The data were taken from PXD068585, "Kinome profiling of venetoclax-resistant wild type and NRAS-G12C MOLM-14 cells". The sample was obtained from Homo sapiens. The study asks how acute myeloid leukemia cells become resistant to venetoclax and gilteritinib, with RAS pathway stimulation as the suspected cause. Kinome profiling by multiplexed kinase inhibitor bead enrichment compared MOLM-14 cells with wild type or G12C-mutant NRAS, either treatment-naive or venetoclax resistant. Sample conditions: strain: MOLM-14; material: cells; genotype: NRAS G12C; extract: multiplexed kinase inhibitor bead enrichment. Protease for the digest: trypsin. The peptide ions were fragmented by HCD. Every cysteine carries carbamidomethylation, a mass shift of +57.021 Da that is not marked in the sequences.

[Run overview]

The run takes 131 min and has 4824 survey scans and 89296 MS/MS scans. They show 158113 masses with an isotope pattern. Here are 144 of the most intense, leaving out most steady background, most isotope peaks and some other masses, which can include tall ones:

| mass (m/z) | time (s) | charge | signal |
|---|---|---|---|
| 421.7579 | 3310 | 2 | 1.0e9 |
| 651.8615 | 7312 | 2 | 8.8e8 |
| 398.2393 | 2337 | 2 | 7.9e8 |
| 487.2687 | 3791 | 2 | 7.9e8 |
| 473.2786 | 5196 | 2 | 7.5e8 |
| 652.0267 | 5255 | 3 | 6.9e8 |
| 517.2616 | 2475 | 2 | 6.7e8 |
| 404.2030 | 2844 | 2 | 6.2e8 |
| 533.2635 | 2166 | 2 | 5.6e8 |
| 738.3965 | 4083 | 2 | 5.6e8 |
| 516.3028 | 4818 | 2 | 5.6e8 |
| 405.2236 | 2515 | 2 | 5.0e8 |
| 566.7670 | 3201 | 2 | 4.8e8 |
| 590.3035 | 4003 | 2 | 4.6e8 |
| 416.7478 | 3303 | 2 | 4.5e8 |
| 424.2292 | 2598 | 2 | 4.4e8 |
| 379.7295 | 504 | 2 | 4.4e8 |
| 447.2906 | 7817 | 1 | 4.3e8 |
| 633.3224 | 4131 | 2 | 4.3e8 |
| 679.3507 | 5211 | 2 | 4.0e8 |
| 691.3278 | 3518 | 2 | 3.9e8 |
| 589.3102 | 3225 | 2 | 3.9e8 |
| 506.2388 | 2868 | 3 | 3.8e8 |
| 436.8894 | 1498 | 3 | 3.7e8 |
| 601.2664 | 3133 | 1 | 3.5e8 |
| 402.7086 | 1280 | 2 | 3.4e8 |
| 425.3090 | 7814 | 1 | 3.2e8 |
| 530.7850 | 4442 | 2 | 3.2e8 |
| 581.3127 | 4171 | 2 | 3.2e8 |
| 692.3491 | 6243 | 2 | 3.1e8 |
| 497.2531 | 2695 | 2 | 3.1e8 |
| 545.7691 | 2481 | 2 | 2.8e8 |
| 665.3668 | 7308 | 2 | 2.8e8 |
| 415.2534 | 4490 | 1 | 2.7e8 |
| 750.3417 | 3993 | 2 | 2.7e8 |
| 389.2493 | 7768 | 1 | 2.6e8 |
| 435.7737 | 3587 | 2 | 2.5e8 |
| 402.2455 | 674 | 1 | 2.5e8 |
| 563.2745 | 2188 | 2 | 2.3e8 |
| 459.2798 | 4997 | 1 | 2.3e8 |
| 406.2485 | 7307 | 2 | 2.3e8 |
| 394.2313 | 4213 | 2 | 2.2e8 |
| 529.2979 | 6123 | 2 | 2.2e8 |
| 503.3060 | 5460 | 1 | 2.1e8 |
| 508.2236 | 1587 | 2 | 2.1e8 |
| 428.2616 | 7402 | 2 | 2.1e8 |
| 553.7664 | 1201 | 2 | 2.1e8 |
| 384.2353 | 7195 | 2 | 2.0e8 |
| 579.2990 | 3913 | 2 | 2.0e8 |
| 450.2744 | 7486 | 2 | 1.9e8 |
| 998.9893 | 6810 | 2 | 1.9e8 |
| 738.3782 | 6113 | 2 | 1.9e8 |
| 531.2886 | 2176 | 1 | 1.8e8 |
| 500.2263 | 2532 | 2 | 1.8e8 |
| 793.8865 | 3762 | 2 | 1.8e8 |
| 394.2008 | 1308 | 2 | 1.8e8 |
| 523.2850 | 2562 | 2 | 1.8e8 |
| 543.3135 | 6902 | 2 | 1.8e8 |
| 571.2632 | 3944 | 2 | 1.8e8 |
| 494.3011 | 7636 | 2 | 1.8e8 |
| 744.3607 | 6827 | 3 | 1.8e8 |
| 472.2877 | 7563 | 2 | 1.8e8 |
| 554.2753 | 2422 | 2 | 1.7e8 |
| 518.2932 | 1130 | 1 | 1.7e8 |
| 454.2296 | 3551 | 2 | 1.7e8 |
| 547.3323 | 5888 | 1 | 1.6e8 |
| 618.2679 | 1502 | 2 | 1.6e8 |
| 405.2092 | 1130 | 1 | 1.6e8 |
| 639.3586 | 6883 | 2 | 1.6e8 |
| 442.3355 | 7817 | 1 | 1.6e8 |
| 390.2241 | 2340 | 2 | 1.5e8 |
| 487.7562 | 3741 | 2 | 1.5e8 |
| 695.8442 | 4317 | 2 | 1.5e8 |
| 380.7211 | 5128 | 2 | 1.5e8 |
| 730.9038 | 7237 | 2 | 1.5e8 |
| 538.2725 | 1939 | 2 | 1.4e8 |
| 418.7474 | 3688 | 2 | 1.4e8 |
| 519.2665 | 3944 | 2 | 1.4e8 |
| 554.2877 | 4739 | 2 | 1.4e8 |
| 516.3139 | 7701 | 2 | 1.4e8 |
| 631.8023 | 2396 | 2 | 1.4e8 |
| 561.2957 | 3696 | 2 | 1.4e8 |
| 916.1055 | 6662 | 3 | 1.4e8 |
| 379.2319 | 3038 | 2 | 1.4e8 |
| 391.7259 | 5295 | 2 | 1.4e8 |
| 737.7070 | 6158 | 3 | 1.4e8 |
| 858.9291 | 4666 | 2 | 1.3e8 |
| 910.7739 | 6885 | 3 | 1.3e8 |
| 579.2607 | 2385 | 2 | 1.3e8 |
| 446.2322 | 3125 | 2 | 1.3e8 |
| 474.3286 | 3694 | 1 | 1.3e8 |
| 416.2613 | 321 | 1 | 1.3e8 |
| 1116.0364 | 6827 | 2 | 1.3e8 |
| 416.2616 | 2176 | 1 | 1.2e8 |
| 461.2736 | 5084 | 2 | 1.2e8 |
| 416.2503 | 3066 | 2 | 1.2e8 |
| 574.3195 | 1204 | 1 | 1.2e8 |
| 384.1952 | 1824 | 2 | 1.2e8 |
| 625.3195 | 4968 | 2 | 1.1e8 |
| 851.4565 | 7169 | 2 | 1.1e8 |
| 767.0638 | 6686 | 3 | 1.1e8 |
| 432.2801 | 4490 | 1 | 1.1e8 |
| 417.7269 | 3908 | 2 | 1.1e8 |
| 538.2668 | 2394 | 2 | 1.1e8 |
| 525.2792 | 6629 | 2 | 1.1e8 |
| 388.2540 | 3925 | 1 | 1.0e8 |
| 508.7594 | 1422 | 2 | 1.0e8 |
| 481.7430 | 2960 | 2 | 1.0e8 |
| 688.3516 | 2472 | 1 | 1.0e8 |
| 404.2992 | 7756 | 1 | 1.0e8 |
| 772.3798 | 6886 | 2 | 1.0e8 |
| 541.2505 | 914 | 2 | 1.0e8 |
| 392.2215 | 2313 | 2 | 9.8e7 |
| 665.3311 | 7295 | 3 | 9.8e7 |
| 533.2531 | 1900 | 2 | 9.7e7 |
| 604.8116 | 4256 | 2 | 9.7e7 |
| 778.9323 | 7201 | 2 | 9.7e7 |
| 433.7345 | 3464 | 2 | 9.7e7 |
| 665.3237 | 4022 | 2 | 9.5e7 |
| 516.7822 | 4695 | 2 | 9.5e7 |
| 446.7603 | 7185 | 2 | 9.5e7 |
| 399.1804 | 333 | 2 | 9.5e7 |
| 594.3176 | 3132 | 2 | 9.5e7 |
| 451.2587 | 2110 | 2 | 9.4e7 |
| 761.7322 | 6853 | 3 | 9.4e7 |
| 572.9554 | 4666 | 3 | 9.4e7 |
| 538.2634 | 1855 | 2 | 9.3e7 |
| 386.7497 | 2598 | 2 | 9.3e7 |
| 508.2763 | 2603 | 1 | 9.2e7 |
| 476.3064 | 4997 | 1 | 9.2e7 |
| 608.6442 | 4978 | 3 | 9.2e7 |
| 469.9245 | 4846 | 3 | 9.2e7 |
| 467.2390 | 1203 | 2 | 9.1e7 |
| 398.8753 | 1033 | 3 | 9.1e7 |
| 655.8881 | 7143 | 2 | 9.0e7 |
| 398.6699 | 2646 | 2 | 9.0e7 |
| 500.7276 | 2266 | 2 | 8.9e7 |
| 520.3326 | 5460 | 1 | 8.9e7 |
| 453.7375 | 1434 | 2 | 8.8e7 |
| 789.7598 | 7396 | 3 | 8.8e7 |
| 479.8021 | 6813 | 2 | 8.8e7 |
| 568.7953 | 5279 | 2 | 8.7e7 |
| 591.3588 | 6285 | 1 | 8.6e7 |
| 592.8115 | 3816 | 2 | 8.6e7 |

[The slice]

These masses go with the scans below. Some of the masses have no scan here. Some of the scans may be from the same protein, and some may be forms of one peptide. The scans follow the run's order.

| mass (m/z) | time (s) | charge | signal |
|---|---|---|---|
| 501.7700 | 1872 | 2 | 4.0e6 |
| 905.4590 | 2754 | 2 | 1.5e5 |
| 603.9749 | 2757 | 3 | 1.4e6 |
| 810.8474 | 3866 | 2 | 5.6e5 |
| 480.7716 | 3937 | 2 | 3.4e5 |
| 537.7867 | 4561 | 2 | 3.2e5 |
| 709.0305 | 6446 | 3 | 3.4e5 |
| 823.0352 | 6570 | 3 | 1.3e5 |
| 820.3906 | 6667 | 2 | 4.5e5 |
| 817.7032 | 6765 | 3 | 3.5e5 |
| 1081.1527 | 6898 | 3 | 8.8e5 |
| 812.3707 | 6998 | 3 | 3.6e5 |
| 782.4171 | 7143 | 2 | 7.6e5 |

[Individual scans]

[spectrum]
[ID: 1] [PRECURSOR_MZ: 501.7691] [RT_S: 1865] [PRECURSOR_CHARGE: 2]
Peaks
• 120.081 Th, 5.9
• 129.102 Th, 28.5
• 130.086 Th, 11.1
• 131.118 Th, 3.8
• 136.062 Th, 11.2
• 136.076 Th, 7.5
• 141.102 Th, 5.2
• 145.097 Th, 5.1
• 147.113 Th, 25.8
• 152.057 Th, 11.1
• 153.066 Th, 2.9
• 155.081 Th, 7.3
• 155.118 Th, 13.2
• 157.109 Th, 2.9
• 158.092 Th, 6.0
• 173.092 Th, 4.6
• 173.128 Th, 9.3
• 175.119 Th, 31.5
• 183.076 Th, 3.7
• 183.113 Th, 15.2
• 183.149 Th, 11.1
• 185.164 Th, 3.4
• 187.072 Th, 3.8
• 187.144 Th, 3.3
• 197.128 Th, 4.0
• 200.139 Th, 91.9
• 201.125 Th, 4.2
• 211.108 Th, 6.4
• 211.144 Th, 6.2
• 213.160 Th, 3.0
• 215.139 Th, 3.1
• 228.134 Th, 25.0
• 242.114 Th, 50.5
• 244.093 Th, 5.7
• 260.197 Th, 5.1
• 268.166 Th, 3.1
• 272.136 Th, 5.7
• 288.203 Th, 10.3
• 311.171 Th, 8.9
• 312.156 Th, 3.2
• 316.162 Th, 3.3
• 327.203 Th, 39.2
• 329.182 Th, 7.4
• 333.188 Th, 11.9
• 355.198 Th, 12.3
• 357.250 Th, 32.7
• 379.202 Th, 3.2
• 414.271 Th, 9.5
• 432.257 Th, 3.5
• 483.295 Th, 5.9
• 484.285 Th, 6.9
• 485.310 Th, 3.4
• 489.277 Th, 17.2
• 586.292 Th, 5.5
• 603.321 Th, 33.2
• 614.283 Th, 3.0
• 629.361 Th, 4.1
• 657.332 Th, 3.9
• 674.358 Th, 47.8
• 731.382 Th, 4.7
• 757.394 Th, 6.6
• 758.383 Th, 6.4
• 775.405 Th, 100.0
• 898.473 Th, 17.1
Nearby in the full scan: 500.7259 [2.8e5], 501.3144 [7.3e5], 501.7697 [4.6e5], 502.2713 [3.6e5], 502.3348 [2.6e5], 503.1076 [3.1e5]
Call: NLTANGVASR (prob. 99%)
Labelled peaks:
775.405	y8
200.139	a2
674.358	y7
603.321	y6
175.119	y1
228.134	b2
489.277	y5
333.188	y3
311.171	b3-H2O
329.182	b3
155.081	int TA-H2O
757.394	y8-H2O
211.108	b2-NH3
758.383	y8-NH3
158.092	y1-NH3
586.292	y6-NH3
145.097	int TA-CO
173.092	int TA
197.128	int LT-H2O
657.332	y7-NH3
432.257	y4
316.162	y3-NH3
187.144	int LT-CO
379.202	y8-H2O++
312.156	b3-NH3
215.139	int LT
157.109	y1-H2O

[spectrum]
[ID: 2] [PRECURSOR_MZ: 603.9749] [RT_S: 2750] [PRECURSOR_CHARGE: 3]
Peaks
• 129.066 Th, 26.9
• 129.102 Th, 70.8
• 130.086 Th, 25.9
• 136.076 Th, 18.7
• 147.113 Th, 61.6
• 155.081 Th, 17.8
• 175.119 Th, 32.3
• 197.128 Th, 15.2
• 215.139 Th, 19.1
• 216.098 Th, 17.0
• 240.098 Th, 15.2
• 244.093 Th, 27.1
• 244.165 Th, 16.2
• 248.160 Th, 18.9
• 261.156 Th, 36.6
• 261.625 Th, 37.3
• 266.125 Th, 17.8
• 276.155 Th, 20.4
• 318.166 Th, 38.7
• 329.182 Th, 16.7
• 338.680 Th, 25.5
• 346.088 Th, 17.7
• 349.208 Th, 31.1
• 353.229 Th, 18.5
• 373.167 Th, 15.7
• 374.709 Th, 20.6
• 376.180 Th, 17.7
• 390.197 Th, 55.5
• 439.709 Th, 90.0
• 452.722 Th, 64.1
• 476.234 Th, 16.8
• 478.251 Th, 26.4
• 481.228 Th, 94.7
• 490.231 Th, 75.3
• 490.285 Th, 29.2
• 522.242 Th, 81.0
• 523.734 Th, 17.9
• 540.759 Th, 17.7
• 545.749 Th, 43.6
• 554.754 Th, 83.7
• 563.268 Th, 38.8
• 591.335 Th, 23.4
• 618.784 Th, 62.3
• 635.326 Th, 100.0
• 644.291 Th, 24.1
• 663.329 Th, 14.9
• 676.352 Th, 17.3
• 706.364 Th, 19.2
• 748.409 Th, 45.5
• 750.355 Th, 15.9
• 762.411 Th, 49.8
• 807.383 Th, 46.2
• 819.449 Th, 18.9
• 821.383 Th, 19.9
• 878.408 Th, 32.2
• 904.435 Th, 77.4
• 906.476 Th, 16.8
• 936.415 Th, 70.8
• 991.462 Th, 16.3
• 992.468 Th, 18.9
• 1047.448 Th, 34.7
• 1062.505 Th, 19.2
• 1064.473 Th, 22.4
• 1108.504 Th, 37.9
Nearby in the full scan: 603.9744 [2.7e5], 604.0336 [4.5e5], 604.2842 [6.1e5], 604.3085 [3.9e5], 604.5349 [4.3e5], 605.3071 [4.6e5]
Call: HQQQLLASPGSSTVDNK (prob. 99%)
Labelled peaks:
635.326	b5
522.242	b4
904.435	y9
129.102	y1-H2O
452.722	y9++
147.113	y1
807.383	y8
748.409	b6
318.166	b5++
261.625	b4++
261.156	y2
130.086	y1-NH3
374.709	b6++
1062.505	y11
992.468	y10 13C
819.449	b7
266.125	b2
376.180	y3
906.476	b8
991.462	y10
750.355	y7
663.329	y6

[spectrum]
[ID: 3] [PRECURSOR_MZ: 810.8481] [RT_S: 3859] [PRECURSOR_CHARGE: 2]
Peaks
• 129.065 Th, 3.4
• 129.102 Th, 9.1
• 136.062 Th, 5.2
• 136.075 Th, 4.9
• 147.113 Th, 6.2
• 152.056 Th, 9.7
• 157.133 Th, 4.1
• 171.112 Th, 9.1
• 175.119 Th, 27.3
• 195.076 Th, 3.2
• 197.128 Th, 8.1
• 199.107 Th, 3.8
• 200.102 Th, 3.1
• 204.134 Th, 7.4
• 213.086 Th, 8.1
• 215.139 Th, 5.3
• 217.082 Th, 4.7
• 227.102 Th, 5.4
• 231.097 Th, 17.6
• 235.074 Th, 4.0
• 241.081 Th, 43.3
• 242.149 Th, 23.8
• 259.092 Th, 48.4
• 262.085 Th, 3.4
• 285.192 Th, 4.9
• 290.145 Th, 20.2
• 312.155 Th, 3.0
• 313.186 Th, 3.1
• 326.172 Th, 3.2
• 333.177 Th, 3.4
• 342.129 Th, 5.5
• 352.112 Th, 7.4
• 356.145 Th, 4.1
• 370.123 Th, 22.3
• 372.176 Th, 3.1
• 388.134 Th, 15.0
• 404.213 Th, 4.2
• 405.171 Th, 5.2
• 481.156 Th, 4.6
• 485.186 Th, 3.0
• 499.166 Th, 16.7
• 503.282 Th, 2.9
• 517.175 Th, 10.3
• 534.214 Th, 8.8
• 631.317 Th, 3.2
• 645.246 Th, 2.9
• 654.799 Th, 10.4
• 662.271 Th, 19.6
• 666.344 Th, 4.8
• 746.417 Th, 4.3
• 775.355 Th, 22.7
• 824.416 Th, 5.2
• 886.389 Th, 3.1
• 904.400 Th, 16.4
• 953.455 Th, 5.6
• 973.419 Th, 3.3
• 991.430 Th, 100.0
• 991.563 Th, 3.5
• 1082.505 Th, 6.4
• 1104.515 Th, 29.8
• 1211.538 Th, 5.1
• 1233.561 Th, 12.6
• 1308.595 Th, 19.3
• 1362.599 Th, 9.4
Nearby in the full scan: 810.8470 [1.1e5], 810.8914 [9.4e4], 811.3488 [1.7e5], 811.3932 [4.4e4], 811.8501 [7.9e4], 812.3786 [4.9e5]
Call: EEEEISELQEDDR (prob. 99%)
Labelled peaks:
991.430	y8
259.092	b2
241.081	b2-H2O
1104.515	y9
175.119	y1
242.149	int LQ
775.355	y6
370.123	b3-H2O
290.145	y2
662.271	y5
231.097	a2
499.166	b4-H2O
904.400	y7
388.134	b3
1233.561	y10
517.175	b4
1362.599	y11
534.214	y4
405.171	y3
217.082	int SE
973.419	y8-H2O
372.176	int EEI
886.389	y7-H2O
645.246	y5-NH3

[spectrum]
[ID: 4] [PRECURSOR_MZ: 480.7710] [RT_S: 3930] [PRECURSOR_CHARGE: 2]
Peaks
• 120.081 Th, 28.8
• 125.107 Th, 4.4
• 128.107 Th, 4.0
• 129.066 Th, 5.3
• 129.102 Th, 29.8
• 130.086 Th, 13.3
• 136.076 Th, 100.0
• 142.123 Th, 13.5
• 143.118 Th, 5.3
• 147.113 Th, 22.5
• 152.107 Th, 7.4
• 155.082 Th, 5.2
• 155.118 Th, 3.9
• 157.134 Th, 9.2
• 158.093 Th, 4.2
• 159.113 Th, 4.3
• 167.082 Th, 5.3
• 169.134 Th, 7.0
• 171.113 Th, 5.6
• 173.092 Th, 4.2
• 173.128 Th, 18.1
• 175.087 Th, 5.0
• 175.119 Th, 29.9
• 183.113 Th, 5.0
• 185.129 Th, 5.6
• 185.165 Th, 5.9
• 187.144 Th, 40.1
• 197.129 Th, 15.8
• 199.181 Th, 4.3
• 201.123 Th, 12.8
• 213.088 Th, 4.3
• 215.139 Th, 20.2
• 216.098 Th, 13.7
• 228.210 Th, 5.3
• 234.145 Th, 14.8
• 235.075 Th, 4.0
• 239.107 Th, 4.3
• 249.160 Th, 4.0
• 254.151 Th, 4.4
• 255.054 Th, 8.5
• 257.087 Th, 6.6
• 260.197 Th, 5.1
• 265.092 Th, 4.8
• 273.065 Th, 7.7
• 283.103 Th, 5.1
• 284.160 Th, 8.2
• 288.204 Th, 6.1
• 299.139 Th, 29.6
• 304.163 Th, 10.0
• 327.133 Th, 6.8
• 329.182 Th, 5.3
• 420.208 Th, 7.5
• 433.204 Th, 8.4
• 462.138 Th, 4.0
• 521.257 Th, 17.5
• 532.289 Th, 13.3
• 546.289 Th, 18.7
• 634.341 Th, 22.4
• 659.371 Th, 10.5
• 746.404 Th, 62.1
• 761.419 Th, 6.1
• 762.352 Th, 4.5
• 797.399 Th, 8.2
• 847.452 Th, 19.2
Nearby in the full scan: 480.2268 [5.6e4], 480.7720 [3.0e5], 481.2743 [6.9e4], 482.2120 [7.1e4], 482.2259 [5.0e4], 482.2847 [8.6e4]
Call: LTSLLEER (prob. 99%)
Labelled peaks:
746.404	y6
187.144	a2
175.119	y1
215.139	b2
847.452	y7
546.289	y4
197.129	b2-H2O
659.371	y5
304.163	y2
433.204	y3
284.160	b3-H2O
158.093	y1-NH3

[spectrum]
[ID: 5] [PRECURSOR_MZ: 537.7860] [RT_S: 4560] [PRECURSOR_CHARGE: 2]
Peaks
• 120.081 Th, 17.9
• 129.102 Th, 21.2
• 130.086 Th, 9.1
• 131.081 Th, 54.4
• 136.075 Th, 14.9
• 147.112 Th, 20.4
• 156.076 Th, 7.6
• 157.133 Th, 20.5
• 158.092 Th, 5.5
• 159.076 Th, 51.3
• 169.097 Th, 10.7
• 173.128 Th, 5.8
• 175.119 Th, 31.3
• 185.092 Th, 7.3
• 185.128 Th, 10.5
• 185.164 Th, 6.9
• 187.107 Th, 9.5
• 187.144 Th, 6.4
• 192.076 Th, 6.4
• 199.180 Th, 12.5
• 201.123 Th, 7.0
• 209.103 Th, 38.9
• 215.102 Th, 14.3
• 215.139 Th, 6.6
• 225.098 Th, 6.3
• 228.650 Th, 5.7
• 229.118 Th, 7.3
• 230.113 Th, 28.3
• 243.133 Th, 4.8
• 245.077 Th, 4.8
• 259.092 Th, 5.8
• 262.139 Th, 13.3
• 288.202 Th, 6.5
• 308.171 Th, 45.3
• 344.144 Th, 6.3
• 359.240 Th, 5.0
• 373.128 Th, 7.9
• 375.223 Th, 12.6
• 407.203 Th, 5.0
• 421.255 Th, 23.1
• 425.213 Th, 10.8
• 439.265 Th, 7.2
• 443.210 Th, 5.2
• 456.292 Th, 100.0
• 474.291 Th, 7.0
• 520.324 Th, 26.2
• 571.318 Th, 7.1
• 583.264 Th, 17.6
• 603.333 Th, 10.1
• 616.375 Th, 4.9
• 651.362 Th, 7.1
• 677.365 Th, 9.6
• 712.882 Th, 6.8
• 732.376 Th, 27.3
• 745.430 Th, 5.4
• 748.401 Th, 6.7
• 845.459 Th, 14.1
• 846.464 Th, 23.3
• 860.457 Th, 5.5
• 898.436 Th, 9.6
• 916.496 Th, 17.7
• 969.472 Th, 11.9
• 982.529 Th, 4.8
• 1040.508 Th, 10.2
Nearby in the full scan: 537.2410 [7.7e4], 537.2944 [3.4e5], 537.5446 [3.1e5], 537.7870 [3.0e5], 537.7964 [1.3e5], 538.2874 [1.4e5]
Call: SAALEEVLDK (prob. 99%)
Labelled peaks:
131.081	a2
159.076	b2
230.113	b3
732.376	y6
129.102	y1-H2O
147.112	y1
916.496	y8
845.459	y7
262.139	y2
375.223	y3
603.333	y5
130.086	y1-NH3
474.291	y4
443.210	int ALEE
Probably mixed in: AHVIVMAATNRPNSIDPALR (4+, m/z 537.29): y1 175.119, b2 209.103, y2 288.202, b3 308.171, y3 359.240, b4 421.255, y4 456.292, b5 520.324, y5 571.318, b6 651.362, y9 982.529

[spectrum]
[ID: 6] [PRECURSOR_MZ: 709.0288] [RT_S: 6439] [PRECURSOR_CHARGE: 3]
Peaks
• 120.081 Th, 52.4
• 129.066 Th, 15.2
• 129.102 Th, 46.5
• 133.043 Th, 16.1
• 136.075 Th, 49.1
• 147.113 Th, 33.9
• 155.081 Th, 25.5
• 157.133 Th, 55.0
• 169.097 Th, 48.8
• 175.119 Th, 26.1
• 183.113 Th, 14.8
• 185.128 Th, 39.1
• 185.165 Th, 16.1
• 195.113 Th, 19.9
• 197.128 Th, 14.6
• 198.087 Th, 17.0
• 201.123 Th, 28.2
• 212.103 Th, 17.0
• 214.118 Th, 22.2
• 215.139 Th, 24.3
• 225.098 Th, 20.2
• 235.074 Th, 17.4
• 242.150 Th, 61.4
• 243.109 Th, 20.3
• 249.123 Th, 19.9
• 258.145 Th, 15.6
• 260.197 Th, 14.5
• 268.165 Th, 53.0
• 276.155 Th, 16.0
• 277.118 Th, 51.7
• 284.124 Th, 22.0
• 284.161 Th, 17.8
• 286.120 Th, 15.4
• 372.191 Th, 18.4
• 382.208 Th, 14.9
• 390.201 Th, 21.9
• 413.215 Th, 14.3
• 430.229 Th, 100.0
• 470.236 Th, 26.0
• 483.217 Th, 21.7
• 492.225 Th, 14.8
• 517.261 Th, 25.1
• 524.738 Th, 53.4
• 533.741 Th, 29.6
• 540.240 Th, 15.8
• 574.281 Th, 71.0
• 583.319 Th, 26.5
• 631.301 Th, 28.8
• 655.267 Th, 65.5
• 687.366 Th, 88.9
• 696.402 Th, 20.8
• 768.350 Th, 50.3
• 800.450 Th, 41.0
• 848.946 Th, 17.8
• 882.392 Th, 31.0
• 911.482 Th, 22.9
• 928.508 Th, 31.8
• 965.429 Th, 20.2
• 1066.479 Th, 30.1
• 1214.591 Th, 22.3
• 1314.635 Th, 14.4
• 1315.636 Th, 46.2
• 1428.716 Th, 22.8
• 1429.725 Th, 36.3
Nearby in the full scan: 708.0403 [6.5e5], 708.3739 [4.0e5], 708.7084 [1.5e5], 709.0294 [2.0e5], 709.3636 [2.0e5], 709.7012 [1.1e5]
Call: HSSEVDINTTLQILGSPGEK (prob. 99%)
Labelled peaks:
430.229	y4
687.366	y7
574.281	y6
655.267	b6
768.350	b7
129.102	y1-H2O
800.450	y8
147.113	y1
928.508	y9
882.392	b8
1066.479	b10-H2O
533.741	b10-H2O++
517.261	y5
911.482	y9-NH3
284.124	int PGE
483.217	b9-H2O++
225.098	b2
965.429	b9-H2O
276.155	y2
540.240	b5
258.145	y2-H2O
492.225	b9++

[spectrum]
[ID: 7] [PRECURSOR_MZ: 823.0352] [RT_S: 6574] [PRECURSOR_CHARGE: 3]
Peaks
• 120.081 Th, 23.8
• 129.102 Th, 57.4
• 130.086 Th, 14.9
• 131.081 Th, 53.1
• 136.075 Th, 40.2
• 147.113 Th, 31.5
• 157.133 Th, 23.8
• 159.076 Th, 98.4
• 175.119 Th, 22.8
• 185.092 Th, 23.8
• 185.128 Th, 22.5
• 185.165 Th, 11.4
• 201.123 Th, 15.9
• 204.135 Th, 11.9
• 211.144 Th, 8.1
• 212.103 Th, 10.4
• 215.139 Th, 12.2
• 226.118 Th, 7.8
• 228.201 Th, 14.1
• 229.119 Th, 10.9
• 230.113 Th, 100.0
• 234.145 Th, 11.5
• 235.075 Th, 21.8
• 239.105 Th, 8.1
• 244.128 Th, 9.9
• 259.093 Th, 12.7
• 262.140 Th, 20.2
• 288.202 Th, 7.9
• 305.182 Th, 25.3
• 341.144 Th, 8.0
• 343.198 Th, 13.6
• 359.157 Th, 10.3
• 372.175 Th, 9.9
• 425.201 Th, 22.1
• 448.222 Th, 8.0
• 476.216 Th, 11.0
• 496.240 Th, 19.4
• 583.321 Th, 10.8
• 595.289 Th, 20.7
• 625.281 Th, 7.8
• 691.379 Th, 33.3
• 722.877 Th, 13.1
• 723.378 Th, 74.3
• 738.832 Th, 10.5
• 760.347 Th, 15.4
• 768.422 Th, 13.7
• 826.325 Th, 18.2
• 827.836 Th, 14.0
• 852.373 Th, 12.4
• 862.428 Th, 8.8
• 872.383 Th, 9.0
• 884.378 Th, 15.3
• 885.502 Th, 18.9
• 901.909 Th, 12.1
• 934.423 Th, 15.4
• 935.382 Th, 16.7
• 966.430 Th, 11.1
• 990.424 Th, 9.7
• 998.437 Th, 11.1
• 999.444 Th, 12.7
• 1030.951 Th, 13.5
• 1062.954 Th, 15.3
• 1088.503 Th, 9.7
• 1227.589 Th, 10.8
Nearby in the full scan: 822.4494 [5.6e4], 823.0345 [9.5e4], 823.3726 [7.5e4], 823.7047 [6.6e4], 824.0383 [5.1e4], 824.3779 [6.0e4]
Relative to scan 5, this peptide measures about 1392.53 Da heavier. Recurring here: scan 5's b2, b3, y1 and y2.
Call: SAALEEVLDKDDM[Oxidation]VYM[Oxidation]EAYDK (prob. 99%)
Labelled peaks:
230.113	b3
159.076	b2
129.102	y1-H2O
131.081	a2
136.075	Imm-Y
147.113	y1
157.133	int AL-CO
185.128	int AL
425.201	y3
262.140	y2
496.240	y4
935.382	y7
201.123	int EV-CO
884.378	y14++
1062.954	y17++
130.086	y1-NH3
827.836	y13++
343.198	b4
1030.951	y17-CH4SO++
259.093	int EE
852.373	y14-CH4SO++
998.437	y16++
966.430	y16-CH4SO++
229.119	int EV
212.103	b3-H2O
359.157	int DKD
372.175	int LEE
244.128	y2-H2O
625.281	y5

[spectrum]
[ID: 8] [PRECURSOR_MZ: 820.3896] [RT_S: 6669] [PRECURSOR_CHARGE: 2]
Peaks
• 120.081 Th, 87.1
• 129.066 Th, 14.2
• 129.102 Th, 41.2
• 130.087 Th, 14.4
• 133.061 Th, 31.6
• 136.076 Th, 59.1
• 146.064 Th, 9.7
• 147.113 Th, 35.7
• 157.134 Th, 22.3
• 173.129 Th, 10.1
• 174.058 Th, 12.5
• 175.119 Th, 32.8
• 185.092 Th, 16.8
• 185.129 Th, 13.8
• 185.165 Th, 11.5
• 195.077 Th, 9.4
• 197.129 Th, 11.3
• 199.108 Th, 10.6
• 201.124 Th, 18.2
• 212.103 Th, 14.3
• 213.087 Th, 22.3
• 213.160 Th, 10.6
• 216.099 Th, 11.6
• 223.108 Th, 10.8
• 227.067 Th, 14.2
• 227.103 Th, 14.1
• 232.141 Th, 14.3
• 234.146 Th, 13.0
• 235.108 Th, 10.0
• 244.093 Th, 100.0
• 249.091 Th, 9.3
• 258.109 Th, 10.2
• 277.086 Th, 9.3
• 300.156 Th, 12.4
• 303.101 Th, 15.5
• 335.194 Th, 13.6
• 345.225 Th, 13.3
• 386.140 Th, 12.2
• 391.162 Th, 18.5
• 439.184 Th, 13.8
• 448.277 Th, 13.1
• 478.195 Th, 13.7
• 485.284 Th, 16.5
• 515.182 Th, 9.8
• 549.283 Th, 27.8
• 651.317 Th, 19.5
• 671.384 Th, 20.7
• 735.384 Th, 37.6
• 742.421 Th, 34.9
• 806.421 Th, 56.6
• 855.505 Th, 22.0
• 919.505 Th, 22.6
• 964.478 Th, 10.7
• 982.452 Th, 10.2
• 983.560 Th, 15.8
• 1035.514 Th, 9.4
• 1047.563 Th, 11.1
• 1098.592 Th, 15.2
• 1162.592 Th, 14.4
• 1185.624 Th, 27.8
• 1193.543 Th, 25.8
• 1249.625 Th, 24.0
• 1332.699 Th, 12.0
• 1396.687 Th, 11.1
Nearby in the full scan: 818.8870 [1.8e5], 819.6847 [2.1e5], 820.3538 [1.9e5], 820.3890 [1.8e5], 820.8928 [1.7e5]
Call: DQFSDQLASVGM[Oxidation]LGR (prob. 99%)
Labelled peaks:
244.093	b2
120.081	Imm-F
806.421	y8
735.384	y7
742.421	y8-CH4SO
175.119	y1
1185.624	y12-CH4SO
549.283	y5
1249.625	y12
919.505	y9
855.505	y9-CH4SO
671.384	y7-CH4SO
391.162	b3
485.284	y5-CH4SO
983.560	y10-CH4SO
1098.592	y11-CH4SO
1162.592	y11
232.141	y2
227.067	b2-NH3
478.195	b4
345.225	y3
1332.699	y13-CH4SO
216.099	a2
1396.687	y13
1047.563	y10

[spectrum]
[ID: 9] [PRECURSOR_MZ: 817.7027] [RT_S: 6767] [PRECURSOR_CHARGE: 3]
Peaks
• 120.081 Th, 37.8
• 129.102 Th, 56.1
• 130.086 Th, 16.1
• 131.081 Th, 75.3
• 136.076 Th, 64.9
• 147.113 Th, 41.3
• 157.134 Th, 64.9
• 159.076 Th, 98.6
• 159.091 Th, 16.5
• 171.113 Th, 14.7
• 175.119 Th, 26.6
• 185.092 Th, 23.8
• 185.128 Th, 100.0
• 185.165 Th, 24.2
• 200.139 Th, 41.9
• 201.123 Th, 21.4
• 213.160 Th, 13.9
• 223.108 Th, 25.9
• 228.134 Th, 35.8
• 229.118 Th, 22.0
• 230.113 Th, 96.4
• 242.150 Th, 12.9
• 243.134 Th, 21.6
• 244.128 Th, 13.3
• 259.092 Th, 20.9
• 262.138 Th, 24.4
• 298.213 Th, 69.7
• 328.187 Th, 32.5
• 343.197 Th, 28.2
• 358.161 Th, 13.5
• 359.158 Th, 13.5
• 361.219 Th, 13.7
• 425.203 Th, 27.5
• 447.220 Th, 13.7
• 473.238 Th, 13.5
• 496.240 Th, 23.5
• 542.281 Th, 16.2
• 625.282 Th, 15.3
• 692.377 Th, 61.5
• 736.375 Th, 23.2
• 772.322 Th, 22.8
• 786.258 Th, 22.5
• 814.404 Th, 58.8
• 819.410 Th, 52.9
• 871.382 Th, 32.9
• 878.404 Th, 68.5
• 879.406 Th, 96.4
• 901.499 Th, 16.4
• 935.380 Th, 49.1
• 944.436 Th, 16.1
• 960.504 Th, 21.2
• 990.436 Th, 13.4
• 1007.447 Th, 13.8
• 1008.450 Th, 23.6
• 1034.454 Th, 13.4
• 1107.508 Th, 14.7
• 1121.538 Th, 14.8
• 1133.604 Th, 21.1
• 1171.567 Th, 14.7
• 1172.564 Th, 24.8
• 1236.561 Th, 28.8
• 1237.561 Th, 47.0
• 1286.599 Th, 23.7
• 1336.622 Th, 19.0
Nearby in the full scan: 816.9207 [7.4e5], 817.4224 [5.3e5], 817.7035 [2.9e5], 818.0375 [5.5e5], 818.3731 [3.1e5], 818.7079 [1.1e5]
Against scan 7, this peptide measures about 16.00 Da lighter. The peaks in common include scan 7's b3, b4, y1, y2, y3, y4, y5 and y7. Moved by the same mass, divided by the ion's charge: scan 7's y16++ to 990.436.
Call: SAALEEVLDKDDMVYM[Oxidation]EAYDK (prob. 99%)
Labelled peaks:
159.076	b2
230.113	b3
131.081	a2
136.076	Imm-Y
129.102	y1-H2O
935.380	y7
147.113	y1
871.382	y7-CH4SO
328.187	int VLD
343.197	b4
425.203	y3
262.138	y2
1286.599	b12
496.240	y4
772.322	y6
130.086	y1-NH3
625.282	y5
358.161	int EEV
359.158	int DKD
1034.454	y8
990.436	y16++
244.128	y2-H2O

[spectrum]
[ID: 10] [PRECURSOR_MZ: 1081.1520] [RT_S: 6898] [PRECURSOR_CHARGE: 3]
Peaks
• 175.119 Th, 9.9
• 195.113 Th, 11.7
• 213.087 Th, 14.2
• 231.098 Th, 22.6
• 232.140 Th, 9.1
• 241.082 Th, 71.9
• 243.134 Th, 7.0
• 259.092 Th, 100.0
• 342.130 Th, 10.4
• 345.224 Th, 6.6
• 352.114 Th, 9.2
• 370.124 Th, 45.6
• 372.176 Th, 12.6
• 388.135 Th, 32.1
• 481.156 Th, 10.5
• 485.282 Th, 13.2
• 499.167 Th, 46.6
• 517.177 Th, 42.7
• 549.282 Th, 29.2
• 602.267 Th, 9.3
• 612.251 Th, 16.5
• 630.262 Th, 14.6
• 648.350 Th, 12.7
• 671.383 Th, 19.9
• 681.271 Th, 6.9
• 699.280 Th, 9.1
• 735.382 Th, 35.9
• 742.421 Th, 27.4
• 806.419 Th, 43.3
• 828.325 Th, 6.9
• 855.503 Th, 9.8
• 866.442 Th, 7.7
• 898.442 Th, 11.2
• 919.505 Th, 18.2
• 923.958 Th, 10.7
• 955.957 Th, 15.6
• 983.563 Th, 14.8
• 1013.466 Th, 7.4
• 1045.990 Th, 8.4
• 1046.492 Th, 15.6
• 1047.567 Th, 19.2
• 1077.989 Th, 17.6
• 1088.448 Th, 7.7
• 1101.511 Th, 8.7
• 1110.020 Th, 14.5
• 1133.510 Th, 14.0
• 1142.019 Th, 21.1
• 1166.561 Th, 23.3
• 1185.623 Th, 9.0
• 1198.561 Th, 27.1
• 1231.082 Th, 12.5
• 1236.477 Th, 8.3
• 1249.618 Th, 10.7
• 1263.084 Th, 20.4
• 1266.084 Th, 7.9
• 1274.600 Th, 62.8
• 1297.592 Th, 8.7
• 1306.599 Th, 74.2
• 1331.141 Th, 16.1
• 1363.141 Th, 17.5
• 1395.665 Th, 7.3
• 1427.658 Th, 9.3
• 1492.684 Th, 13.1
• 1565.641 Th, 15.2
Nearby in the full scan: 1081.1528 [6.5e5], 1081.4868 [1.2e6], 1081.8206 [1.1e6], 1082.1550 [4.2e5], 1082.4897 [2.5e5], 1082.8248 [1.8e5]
Against scan 8, the neutral mass is about 1601.67 Da heavier. The peaks in common include that scan's y2, y3, y5, y7, y8, y9, y10 and y12.
Call: EEEEISELQEDDRDQFSDQLASVGM[Oxidation]LGR (prob. 99%)
Labelled peaks:
259.092	b2
1306.599	y23++
241.082	b2-H2O
1274.600	y23-CH4SO++
499.167	b4-H2O
370.124	b3-H2O
806.419	y8
517.177	b4
735.382	y7
388.135	b3
549.282	y5
742.421	y8-CH4SO
1198.561	y21++
1166.561	y21-CH4SO++
231.098	a2
1142.019	y20++
1263.084	y22++
671.383	y7-CH4SO
1047.567	y10
919.505	y9
1077.989	y19++
1363.141	y24++
612.251	b5-H2O
1331.141	y24-CH4SO++
1046.492	y19-CH4SO++ 13C
955.957	y17++
983.563	y10-CH4SO
630.262	b5
1110.020	y20-CH4SO++
1133.510	y20-NH3++
485.282	y5-CH4SO
648.350	y6
372.176	int EEI
1231.082	y22-CH4SO++
898.442	y16++
1249.618	y12
923.958	y17-CH4SO++
175.119	y1
855.503	y9-CH4SO
1427.658	y25++
602.267	a5
699.280	b6-H2O
232.140	y2
1185.623	y12-CH4SO
1297.592	y23-H2O++
1045.990	y19-CH4SO++
866.442	y16-CH4SO++
1013.466	y18++
1395.665	y25-CH4SO++
243.134	int EI
828.325	b7-H2O
345.224	y3

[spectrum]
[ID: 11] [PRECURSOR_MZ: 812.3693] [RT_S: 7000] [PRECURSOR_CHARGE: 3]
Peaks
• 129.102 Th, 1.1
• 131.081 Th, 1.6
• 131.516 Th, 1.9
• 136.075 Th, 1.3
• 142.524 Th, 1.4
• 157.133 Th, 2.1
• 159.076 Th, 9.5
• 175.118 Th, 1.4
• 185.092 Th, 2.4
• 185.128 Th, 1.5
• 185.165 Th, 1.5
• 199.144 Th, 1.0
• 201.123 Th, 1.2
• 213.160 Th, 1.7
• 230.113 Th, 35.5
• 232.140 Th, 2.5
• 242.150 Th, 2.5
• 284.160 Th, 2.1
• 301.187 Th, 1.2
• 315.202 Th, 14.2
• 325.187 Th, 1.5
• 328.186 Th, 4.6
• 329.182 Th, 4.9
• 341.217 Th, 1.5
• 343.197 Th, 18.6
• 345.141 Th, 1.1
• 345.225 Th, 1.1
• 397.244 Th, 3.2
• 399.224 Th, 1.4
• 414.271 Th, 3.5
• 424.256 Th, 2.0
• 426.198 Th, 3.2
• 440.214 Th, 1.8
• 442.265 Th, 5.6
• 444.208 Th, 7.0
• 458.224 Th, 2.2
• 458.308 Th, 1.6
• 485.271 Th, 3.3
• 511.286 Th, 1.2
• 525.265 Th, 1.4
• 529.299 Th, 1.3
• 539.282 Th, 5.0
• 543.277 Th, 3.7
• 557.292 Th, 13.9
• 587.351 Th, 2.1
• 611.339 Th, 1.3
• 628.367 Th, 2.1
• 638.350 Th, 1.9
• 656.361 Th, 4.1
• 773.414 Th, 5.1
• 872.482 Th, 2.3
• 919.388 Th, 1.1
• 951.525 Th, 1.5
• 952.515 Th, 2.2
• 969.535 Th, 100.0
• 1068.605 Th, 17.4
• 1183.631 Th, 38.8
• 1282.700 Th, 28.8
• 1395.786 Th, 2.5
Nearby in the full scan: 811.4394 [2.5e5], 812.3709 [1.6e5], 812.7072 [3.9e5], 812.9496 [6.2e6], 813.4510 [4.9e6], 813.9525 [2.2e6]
Compared with scan 9, the neutral mass is about 16.00 Da lighter. Recurring here: that scan's b2, b3 and b4. Shifted by that mass: scan 9's y7 to 919.388.
Call: SAALEEVLDKDDMVYMEAYDK (prob. 60%)
Labelled peaks:
230.113	b3
343.197	b4
315.202	a4
159.076	b2
131.081	a2
325.187	b4-H2O
136.075	Imm-Y
919.388	y7
129.102	y1-H2O
Probably mixed in: TGAIVDVPVGEELLGR (2+, m/z 812.95): y1 175.118, y2 232.140, y3 345.225, b5 442.265, y4 458.308, b6 557.292, y5 587.351, b7 656.361, y7 773.414, y8 872.482, y9 969.535, y10 1068.605, y11 1183.631, y12 1282.700, y13 1395.786

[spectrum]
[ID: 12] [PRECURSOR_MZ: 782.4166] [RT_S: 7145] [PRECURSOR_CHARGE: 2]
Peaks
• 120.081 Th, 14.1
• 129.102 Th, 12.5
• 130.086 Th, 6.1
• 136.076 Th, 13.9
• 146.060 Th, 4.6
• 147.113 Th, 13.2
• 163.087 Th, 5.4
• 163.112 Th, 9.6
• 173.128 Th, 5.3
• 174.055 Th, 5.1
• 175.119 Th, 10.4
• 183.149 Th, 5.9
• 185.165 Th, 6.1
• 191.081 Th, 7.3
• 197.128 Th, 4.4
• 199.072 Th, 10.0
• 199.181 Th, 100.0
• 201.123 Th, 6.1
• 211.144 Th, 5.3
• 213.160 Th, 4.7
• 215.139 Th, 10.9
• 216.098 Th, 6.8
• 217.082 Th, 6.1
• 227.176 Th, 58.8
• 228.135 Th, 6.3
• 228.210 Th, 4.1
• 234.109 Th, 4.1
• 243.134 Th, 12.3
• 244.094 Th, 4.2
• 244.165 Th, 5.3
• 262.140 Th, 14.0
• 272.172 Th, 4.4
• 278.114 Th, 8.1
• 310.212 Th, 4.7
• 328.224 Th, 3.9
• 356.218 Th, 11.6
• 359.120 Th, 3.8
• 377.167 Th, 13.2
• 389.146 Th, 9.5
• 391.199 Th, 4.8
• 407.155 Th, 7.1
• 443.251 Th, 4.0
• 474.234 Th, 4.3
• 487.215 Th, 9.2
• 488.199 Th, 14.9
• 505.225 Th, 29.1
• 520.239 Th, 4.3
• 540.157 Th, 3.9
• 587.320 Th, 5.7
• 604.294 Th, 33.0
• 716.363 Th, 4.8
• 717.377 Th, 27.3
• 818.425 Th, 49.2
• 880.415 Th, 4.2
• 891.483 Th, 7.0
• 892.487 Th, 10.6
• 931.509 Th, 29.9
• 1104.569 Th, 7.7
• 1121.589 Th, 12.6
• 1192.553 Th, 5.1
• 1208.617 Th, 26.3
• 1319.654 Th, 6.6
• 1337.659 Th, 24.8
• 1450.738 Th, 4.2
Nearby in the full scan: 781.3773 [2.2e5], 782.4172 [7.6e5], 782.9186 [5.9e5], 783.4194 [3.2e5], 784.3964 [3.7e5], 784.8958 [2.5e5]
Call: LLESW[Trp->Kynurenin]LTLVQDDK (prob. 90%)
Labelled peaks:
199.181	a2
227.176	b2
818.425	y7
604.294	y5
931.509	y8
505.225	y4
717.377	y6
1208.617	y10
1337.659	y11
488.199	y4-NH3
262.140	y2
377.167	y3
147.113	y1
1121.589	y9
129.102	y1-H2O
243.134	int LE
356.218	b3
215.139	int LT
199.072	int ES-H2O
389.146	int ESW[Trp->Kynurenin]-H2O
487.215	y4-H2O
278.114	int SW[Trp->Kynurenin]
407.155	int ESW[Trp->Kynurenin]
216.098	int QD-CO
1319.654	y11-H2O
228.135	int VQ
217.082	int ES
185.165	int LV-CO
130.086	y1-NH3
391.199	int SW[Trp->Kynurenin]L
213.160	int LV
197.128	int LT-H2O
520.239	int LESW[Trp->Kynurenin]
244.094	int QD
1450.738	y12
443.251	b4
328.224	a3
359.120	int QDD

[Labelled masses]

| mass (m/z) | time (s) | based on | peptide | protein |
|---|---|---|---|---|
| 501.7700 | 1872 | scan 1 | NLTANGVASR | XPO4 |
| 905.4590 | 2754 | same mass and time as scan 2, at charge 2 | HQQQLLASPGSSTVDNK | XPO4 |
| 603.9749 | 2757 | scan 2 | HQQQLLASPGSSTVDNK | XPO4 |
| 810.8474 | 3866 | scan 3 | EEEEISELQEDDR | XPO4 |
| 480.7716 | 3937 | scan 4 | LTSLLEER | XPO4 |
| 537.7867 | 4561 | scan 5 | SAALEEVLDK | XPO4 |
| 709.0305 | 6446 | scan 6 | HSSEVDINTTLQILGSPGEK | XPO4 |
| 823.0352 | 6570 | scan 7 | SAALEEVLDKDDM[Oxidation]VYM[Oxidation]EAYDK | XPO4 |
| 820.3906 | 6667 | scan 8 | DQFSDQLASVGM[Oxidation]LGR | XPO4 |
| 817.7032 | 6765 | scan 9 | SAALEEVLDKDDMVYM[Oxidation]EAYDK | XPO4 |
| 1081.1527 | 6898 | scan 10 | EEEEISELQEDDRDQFSDQLASVGM[Oxidation]LGR | XPO4 |
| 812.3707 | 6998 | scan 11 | SAALEEVLDKDDMVYMEAYDK (uncertain) | XPO4, if the peptide is right |
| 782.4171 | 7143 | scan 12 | LLESW[Trp->Kynurenin]LTLVQDDK | XPO4 |

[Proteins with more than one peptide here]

- Scans 1, 2, 3, 4, 5, 6, 7, 8, 9, 10 and 12: 10 peptides of Exportin-4 (XPO4, Q9C0E2). These scans cover residues 385-418, 449-486, 496-503, 514-530 and 572-591 of its 1151 residues. Scan 11 may belong here too.